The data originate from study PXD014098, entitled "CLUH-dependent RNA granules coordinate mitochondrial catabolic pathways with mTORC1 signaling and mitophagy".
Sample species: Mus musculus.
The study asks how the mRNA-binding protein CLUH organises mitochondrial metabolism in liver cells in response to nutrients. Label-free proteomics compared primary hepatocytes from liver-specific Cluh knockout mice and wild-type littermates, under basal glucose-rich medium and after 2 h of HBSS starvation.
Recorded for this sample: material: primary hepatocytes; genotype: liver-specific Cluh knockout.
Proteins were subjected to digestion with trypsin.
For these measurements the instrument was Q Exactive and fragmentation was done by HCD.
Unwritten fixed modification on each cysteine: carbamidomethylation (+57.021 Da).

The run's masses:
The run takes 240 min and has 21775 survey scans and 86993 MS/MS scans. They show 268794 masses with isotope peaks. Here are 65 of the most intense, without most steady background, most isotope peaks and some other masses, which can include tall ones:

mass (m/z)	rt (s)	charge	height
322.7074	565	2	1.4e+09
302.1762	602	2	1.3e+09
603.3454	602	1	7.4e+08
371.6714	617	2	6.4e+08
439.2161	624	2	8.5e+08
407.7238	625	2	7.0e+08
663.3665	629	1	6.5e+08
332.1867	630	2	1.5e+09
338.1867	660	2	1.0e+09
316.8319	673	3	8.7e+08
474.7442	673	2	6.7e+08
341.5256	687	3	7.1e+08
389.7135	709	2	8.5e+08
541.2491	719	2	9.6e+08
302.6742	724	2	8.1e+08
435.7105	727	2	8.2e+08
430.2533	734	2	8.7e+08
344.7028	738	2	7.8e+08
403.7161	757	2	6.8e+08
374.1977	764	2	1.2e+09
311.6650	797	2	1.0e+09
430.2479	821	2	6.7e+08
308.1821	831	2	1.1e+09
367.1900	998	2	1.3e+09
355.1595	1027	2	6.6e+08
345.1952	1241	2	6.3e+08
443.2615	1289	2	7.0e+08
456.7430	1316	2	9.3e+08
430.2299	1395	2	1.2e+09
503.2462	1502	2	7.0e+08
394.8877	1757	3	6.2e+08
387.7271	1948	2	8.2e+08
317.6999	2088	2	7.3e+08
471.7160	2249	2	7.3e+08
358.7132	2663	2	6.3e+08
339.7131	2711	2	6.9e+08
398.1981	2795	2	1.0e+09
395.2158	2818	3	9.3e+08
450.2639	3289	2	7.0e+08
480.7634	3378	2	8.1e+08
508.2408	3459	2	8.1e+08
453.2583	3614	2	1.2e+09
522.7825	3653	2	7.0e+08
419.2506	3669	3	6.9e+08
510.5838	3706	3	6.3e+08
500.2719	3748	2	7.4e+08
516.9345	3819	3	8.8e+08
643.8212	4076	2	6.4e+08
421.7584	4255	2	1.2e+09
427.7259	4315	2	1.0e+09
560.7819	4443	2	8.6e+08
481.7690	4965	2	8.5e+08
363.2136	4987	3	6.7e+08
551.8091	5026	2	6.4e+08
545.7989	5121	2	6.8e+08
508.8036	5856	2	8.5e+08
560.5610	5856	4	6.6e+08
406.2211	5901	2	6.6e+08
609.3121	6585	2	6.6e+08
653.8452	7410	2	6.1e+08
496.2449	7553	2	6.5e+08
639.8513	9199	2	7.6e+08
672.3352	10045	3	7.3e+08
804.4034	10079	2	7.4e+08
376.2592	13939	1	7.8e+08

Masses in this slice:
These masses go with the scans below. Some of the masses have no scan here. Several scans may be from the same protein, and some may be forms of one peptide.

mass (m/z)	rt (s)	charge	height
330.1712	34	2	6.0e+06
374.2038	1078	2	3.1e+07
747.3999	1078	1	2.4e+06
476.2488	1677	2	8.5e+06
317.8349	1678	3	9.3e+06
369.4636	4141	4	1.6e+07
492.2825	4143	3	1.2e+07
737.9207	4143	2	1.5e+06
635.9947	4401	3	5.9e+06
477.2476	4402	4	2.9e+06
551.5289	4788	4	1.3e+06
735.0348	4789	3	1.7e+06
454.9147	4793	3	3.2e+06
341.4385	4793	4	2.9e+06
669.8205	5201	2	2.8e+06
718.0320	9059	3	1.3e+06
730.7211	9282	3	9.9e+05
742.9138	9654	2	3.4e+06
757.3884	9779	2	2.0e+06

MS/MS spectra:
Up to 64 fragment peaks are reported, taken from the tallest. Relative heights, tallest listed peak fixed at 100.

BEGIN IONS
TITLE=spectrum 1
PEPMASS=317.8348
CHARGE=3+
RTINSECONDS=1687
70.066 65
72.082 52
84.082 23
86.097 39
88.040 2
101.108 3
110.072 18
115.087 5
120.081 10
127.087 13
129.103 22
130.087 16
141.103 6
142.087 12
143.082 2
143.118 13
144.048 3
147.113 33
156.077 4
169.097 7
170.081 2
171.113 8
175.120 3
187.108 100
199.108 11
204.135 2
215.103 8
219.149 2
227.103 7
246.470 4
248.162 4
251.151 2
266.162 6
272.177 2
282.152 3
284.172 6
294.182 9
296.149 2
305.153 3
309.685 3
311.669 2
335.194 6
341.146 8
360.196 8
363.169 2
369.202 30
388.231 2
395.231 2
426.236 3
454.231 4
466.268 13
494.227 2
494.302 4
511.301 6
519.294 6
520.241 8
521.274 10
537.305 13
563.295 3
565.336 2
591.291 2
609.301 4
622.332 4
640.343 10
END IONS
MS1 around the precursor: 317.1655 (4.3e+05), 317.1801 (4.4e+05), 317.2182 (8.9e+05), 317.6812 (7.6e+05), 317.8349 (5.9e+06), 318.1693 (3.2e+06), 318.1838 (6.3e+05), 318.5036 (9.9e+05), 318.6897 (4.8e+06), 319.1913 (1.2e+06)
Matched peaks:
y1	147.113
y2	284.172
y4	511.301
y5	640.343
y6++	369.202
y6+++	246.470
b2	215.103
y1-H2O	129.103
y1-NH3	130.087
y2-H2O	266.162
y5-H2O	622.332
y5-H2O++	311.669
y6-H2O++	360.196
a1	88.040
a2	187.108
int PE-CO	199.108
int PE	227.103
int LH	251.151
int PEN	341.146
int PENL	454.231
int PENLH	591.291
P immonium	70.066
V immonium	72.082
K-NH3 immonium	84.082
L/I immonium	86.097
K immonium	101.108
H immonium	110.072
Leading candidate: DVPENLHK
Confidence: very high, 99%
Source protein: Endoribonuclease LACTB2 (Lactb2, Q99KR3)

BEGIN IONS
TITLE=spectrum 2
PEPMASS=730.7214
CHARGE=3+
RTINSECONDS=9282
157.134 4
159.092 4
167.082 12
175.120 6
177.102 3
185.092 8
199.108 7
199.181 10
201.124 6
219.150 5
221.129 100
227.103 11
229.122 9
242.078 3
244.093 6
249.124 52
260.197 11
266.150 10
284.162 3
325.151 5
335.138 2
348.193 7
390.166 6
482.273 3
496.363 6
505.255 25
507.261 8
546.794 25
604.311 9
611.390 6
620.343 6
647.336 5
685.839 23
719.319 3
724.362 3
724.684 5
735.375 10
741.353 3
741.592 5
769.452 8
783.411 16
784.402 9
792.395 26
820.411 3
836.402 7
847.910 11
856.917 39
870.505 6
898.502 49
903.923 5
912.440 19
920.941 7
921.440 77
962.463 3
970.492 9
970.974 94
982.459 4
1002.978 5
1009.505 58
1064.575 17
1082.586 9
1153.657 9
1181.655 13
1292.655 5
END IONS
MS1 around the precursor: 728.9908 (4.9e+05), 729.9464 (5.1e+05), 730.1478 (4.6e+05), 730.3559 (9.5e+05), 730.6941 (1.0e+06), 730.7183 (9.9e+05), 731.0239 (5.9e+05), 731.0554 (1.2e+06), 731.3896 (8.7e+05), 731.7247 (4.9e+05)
Matched peaks:
y2	260.197
y4	507.261
y5	620.343
y6	783.411
y8	1009.505
y8++	505.255
y11	1292.655
y15++	847.910
b4	496.363
b5	611.390
b7	769.452
b8	898.502
b10	1082.586
b11	1181.655
b10-H2O	1064.575
a8	870.505
a11	1153.657
int PSV-H2O	266.150
int PSV	284.162
int PEY	390.166
Leading candidate: RILIDTGEPSVPEYISCLK
Confidence: very high, 99%
Source protein: Endoribonuclease LACTB2 (Lactb2, Q99KR3)

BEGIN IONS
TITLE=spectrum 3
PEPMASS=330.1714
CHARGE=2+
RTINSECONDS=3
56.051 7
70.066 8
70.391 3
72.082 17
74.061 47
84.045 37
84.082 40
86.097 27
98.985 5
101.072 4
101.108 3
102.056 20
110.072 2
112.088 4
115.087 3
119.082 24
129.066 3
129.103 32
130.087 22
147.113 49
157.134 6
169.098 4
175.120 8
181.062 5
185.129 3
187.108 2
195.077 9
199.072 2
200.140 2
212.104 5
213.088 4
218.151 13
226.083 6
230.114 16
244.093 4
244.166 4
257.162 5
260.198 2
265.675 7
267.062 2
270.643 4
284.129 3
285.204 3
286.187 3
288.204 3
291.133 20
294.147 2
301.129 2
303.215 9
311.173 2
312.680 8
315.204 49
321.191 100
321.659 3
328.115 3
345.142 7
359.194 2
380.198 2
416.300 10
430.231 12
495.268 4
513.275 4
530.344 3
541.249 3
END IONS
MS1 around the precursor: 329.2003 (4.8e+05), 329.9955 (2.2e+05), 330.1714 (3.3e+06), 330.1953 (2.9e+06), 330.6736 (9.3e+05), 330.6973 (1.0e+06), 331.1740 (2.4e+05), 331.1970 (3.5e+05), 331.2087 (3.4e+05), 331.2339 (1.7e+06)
Matched peaks: no assignments
Leading candidate: unassigned

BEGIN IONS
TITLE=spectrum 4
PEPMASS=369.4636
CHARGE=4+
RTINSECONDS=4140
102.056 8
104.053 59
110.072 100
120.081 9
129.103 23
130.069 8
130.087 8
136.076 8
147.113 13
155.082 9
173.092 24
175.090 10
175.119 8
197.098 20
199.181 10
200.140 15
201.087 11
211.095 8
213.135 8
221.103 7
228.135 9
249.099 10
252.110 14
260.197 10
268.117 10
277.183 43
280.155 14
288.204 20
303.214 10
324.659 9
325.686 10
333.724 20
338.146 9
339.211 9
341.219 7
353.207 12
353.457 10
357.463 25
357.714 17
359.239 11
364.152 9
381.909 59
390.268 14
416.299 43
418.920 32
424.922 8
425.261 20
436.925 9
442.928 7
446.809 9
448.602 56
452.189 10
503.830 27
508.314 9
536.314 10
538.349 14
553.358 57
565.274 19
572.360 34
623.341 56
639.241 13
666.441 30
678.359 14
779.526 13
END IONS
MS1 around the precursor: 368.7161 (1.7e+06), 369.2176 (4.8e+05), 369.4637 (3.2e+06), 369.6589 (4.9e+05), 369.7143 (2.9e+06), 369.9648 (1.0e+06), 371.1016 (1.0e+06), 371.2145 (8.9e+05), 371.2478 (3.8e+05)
Matched peaks:
y1	147.113
y2	303.214
y3	416.299
y4	553.358
y4++	277.183
y5	666.441
y5++	333.724
y6	779.526
y6++	390.268
y7++	446.809
y8++	503.830
y9++	572.360
y9+++	381.909
y10+++	424.922
y11+++	448.602
y1-H2O	129.103
y1-NH3	130.087
y3-NH3++	200.140
a2	175.090
int AE-CO	173.092
int AE	201.087
int NL	228.135
int HN	252.110
int AEH	338.146
int NLL	341.219
int AEHN	452.189
E immonium	102.056
M immonium	104.053
H immonium	110.072
Leading candidate: MAEHNLLLHLRK
Confidence: very high, 99%
Source protein: Endoribonuclease LACTB2 (Lactb2, Q99KR3)

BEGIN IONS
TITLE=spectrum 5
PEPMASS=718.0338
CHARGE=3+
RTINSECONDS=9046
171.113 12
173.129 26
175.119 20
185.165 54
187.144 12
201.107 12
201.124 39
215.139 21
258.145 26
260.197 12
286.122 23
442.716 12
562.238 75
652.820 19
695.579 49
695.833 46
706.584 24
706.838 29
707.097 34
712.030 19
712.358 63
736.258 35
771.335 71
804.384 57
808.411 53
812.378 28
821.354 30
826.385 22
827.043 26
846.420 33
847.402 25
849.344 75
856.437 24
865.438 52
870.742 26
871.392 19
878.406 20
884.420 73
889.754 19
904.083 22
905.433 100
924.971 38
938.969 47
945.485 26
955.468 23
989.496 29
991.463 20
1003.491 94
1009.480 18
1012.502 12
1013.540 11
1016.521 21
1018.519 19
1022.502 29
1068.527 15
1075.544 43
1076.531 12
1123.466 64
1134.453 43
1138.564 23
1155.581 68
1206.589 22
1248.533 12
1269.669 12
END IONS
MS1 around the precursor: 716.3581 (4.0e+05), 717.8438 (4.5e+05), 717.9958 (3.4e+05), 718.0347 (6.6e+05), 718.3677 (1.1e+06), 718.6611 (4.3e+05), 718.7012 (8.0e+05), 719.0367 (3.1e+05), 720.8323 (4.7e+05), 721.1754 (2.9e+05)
Matched peaks:
y7	955.468
y9	1155.581
b6	771.335
b7	884.420
b7++	442.716
b13++	808.411
b14++	865.438
b15++	938.969
b16++	1003.491
y2-H2O	258.145
y9-NH3	1138.564
b14-H2O++	856.437
precursor-H2O+++	712.030
precursor-NH3+++	712.358
Leading candidate: NNREEQIISLFRDNFEK
Confidence: very high, 99%
Source protein: Endoribonuclease LACTB2 (Lactb2, Q99KR3)

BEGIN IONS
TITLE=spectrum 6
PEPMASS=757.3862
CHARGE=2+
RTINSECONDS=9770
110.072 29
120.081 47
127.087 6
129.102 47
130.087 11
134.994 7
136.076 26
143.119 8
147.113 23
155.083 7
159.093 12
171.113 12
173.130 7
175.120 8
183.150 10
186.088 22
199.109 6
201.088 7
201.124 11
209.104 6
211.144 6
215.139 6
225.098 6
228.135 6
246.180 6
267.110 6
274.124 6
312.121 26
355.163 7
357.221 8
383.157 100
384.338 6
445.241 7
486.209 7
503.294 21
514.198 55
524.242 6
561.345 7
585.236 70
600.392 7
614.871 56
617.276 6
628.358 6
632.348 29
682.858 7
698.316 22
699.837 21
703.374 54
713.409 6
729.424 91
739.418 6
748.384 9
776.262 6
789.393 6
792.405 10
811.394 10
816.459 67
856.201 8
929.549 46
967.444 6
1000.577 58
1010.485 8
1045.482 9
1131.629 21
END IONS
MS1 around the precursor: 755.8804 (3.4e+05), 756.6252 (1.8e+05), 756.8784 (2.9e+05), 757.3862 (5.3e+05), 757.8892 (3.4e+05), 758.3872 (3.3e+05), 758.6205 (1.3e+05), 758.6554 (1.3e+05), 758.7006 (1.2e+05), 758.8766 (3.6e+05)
Matched peaks:
y1	147.113
y4	503.294
y5	632.348
y6	703.374
y7	816.459
y8	929.549
y9	1000.577
y10	1131.629
b3	312.121
b4	383.157
b5	514.198
b6	585.236
b7	698.316
b8	811.394
y1-H2O	129.102
y1-NH3	130.087
a2	155.083
a4	355.163
precursor-H2O++	748.384
int AE	201.088
int AMA	274.124
Leading candidate: [Gln->pyro-Glu]-QAEAMALLAEAERK
Confidence: very high, 99%
Source protein: Alpha-soluble NSF attachment protein (Napa, Q9DB05)

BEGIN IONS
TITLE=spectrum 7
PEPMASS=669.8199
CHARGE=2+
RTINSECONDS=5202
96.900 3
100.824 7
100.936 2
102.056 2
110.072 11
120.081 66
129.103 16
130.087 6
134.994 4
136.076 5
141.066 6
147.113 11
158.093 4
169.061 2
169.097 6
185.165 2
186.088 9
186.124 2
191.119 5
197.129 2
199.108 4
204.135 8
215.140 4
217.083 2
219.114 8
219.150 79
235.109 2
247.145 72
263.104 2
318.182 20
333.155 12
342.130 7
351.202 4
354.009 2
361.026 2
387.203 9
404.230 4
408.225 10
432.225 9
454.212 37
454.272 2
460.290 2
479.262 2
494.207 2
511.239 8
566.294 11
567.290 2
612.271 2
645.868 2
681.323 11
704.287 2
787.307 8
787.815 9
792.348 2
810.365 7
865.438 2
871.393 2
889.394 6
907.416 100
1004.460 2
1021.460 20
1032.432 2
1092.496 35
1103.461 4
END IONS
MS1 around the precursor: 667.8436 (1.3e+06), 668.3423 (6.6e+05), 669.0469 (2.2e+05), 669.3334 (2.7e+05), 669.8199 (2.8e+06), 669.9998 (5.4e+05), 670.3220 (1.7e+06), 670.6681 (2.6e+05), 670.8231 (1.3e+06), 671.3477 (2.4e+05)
Matched peaks:
y1	147.113
y2	204.135
y3	318.182
y4	432.225
b2	197.129
b4	351.202
b9	907.416
b10	1021.460
y1-H2O	129.103
y1-NH3	130.087
y2-H2O	186.124
E immonium	102.056
Leading candidate: VPGPSPNEENNGK
Confidence: high, 95%
Source protein: BCL-6 corepressor (Bcor, Q8CGN4)

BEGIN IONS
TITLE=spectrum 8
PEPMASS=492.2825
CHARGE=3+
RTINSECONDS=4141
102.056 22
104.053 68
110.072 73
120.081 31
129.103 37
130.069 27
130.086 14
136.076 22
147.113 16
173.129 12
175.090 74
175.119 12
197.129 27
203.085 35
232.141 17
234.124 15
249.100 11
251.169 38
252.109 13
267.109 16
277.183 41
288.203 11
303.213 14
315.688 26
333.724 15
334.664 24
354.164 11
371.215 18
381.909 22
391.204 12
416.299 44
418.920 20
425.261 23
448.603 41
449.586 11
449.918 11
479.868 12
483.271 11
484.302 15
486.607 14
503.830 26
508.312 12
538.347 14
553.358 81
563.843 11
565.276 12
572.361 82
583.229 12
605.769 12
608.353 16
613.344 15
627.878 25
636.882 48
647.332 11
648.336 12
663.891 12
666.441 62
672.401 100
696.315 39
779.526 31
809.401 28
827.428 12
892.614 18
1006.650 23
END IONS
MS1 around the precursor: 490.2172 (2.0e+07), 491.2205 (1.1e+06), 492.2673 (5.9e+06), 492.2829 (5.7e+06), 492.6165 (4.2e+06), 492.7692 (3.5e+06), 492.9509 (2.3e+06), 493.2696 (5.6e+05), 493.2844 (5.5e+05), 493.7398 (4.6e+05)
Same neutral mass as scan 4, at another charge and at about the same time. Recurring here: scan 4's y4++, y5, y5++, y6, y8++, y9++, y9+++ and y11+++.
Matched peaks:
y1	147.113
y2	303.213
y3	416.299
y4	553.358
y4++	277.183
y5	666.441
y5++	333.724
y6	779.526
y7	892.614
y8	1006.650
y8++	503.830
y9++	572.361
y9+++	381.909
y10++	636.882
y11++	672.401
y11+++	448.603
b2	203.085
b5	583.229
b6	696.315
b7	809.401
y1-H2O	129.103
y1-NH3	130.086
y9-NH3++	563.843
y10-H2O++	627.878
y11-NH3++	663.891
a2	175.090
precursor-NH3+++	486.607
int EH-H2O	249.100
int HN	252.109
int EH	267.109
E immonium	102.056
M immonium	104.053
H immonium	110.072
Leading candidate: MAEHNLLLHLRK
Confidence: very high, 99%
Source protein: Endoribonuclease LACTB2 (Lactb2, Q99KR3)

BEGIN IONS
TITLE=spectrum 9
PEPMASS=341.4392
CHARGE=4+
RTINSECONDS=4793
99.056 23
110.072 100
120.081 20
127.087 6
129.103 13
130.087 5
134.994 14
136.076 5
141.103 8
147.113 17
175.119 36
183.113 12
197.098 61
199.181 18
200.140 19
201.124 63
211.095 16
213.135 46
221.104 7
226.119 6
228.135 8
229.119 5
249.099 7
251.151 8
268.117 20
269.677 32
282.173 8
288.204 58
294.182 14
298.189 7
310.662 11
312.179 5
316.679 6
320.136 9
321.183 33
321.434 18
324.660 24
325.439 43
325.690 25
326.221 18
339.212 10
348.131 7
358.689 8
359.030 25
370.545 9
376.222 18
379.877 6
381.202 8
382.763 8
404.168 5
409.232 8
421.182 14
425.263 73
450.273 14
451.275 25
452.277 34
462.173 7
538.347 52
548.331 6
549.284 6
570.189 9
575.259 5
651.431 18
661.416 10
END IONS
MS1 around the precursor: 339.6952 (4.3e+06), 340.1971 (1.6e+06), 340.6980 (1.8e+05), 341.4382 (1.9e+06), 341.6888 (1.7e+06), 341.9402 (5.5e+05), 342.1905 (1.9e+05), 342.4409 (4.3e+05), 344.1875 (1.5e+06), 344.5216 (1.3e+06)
Matched peaks:
y1	175.119
y2	288.204
y3	425.263
y3++	213.135
y4	538.347
y4++	269.677
y5	651.431
y5++	326.221
y6++	382.763
y8+++	339.212
b4-CH4SO	421.182
precursor-CH4SO++++	325.439
H immonium	110.072
precursor-CH4SO++++ isotope	325.690
Leading candidate: M[Oxidation]AEHNLLLHLR
Confidence: very high, 99%
Source protein: Endoribonuclease LACTB2 (Lactb2, Q99KR3)

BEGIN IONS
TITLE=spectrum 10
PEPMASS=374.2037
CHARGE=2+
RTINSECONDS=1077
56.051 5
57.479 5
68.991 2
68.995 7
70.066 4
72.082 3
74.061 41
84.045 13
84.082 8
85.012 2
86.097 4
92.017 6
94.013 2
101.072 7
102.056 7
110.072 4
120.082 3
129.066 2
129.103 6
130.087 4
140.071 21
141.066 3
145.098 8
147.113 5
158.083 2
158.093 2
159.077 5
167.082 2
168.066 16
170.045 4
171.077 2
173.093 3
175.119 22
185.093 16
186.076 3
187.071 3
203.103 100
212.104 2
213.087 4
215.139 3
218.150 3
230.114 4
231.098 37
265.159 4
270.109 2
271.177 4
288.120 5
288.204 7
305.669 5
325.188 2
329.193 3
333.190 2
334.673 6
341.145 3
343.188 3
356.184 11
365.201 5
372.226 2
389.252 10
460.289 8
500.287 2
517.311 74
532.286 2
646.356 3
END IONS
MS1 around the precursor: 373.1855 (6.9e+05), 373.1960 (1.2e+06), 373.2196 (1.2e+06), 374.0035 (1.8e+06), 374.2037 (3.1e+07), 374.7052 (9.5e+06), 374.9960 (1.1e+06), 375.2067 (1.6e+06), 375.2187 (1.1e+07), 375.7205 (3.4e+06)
Matched peaks:
y1	175.119
y2	288.204
y3	389.252
y4	460.289
y5	517.311
y6	646.356
b2	231.098
b3	288.120
y1-NH3	158.093
y2-NH3	271.177
y3-NH3	372.226
y5-NH3	500.287
b2-H2O	213.087
b3-H2O	270.109
b4-H2O	341.145
a1	74.061
a2	203.103
precursor-H2O++	365.201
int GA-CO	101.072
int GA	129.066
int AT-CO	145.098
int EG-CO	159.077
int AT	173.093
int EG	187.071
int GAT-H2O	212.104
int TL	215.139
int GAT	230.114
E-H2O immonium	84.045
L/I immonium	86.097
E immonium	102.056
Leading candidate: TEGATLR
Confidence: very high, 99%
Source protein: Endoribonuclease LACTB2 (Lactb2, Q99KR3)

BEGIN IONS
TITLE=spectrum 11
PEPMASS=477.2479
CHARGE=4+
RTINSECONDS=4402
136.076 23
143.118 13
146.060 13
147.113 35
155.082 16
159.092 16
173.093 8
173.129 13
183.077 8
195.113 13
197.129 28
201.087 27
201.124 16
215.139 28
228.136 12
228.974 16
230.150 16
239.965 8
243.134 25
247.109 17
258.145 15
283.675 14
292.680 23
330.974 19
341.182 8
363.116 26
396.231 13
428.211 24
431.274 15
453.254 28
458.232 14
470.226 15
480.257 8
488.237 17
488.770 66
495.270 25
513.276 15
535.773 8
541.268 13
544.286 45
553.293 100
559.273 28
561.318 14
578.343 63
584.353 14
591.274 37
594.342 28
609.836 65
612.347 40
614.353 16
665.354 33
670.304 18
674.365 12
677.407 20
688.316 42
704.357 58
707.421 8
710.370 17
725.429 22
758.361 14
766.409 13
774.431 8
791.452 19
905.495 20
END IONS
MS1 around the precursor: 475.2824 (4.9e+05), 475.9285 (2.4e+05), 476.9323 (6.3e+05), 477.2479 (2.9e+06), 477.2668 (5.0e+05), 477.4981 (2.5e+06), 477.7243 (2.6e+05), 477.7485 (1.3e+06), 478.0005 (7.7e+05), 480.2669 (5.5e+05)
Matched peaks:
y1	147.113
y3	431.274
y4	578.343
y5	677.407
y6	791.452
y6++	396.231
y7	905.495
y7++	453.254
y8++	488.770
y9++	553.293
y10++	609.836
b2	230.150
b4	488.237
b5	559.273
b6	688.316
y2-NH3	258.145
y4-NH3	561.318
y6-NH3	774.431
y8-NH3++	480.257
y9-H2O++	544.286
y11-H2O++	665.354
b3-H2O	341.182
b4-H2O	470.226
b5-H2O	541.268
b6-H2O	670.304
int EA-CO	173.093
int EA-H2O	183.077
int EA	201.087
int EL-CO	215.139
int EL	243.134
Leading candidate: TKEEAELEANNVFRQK
Confidence: very high, 99%
Source protein: UMP-CMP kinase 2, mitochondrial (Cmpk2, Q3U5Q7)

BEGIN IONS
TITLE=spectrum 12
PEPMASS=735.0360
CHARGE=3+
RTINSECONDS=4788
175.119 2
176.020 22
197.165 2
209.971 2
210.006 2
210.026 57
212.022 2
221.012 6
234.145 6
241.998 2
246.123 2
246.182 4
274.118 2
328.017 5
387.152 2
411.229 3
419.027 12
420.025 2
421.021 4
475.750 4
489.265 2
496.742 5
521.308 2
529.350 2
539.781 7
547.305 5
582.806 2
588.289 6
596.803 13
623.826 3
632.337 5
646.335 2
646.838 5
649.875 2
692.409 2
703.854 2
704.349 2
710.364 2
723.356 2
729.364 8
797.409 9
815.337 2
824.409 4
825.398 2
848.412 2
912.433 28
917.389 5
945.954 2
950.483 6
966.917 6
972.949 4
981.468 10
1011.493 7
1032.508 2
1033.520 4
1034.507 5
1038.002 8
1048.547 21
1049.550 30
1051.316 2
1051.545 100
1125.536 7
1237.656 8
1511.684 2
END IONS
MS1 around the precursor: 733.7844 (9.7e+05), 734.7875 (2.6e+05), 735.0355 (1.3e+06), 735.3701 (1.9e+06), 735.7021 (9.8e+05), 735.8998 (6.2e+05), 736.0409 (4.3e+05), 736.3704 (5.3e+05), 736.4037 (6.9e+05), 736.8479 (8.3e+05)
Matched peaks:
y2	246.182
y5	547.305
y6	710.364
y7	797.409
y8	912.433
y9	1011.493
y10	1125.536
y13	1511.684
y17++	981.468
y18++	1038.002
b6	692.409
b7++	411.229
b8	950.483
b8++	475.750
b9++	539.781
b10++	596.803
b11++	646.335
b12++	703.854
y17-NH3++	972.949
b4-NH3++	234.145
b10-NH3++	588.289
precursor-NH3+++	729.364
int EEQ	387.152
b12++ isotope	704.349
Leading candidate: KLLEAHEEQNVDSYTEAVK
Confidence: very high, 99%
Source protein: Alpha-soluble NSF attachment protein (Napa, Q9DB05)

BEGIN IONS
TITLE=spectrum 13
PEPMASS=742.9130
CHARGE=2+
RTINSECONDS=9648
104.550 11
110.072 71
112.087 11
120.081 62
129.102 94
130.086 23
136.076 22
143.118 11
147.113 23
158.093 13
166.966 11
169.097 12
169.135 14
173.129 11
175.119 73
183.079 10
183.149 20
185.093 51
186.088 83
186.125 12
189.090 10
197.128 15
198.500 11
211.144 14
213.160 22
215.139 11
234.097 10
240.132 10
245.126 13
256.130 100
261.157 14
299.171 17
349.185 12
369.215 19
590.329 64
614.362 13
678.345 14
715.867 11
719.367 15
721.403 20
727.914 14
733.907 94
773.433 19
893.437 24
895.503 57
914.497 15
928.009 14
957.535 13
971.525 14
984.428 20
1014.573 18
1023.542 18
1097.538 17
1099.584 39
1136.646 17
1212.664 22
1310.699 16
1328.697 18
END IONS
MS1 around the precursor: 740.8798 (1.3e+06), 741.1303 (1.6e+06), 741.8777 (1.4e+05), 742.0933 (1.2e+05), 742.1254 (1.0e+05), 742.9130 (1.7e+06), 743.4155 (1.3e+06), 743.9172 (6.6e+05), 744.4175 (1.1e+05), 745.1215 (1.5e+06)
Matched peaks:
y1	175.119
y3	349.185
y5	590.329
y6	719.367
b2	185.093
b3	256.130
b4	369.215
b8	895.503
b10	1136.646
b12	1310.699
y1-NH3	158.093
y2-NH3	245.126
y8-NH3	971.525
y9-NH3	1099.584
y10-NH3	1212.664
precursor-H2O++	733.907
R-NH3 immonium	112.087
Leading candidate: [Acetyl]-AAALQRIEQLSSR
Confidence: very high, 99%
Source protein: Endoribonuclease LACTB2 (Lactb2, Q99KR3)

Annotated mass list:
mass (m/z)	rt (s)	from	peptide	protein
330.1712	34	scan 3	not assigned	-
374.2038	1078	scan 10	TEGATLR	Lactb2
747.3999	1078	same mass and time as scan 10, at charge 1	TEGATLR	Lactb2
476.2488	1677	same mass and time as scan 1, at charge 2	DVPENLHK	Lactb2
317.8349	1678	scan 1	DVPENLHK	Lactb2
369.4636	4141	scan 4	MAEHNLLLHLRK	Lactb2
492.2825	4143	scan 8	MAEHNLLLHLRK	Lactb2
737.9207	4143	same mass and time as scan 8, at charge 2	MAEHNLLLHLRK	Lactb2
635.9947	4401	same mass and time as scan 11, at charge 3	TKEEAELEANNVFRQK	Cmpk2
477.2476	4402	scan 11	TKEEAELEANNVFRQK	Cmpk2
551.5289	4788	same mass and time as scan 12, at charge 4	KLLEAHEEQNVDSYTEAVK	Napa
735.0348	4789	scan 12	KLLEAHEEQNVDSYTEAVK	Napa
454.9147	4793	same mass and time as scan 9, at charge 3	M[Oxidation]AEHNLLLHLR	Lactb2
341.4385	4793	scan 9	M[Oxidation]AEHNLLLHLR	Lactb2
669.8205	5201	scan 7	VPGPSPNEENNGK	Bcor
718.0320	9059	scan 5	NNREEQIISLFRDNFEK	Lactb2
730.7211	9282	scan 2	RILIDTGEPSVPEYISCLK	Lactb2
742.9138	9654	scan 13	[Acetyl]-AAALQRIEQLSSR	Lactb2
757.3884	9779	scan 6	[Gln->pyro-Glu]-QAEAMALLAEAERK	Napa

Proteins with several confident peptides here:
- Scans 1, 2, 4, 5, 8, 9, 10 and 13: 7 peptides of Endoribonuclease LACTB2 (Lactb2, Q99KR3). These scans cover residues 2-14, 42-60, 132-138, 218-234 and 248-267 of its 288 residues.
- Scans 6 and 12: 2 peptides of Alpha-soluble NSF attachment protein (Napa, Q9DB05). These scans cover residues 7-20 and 246-264 of its 295 residues.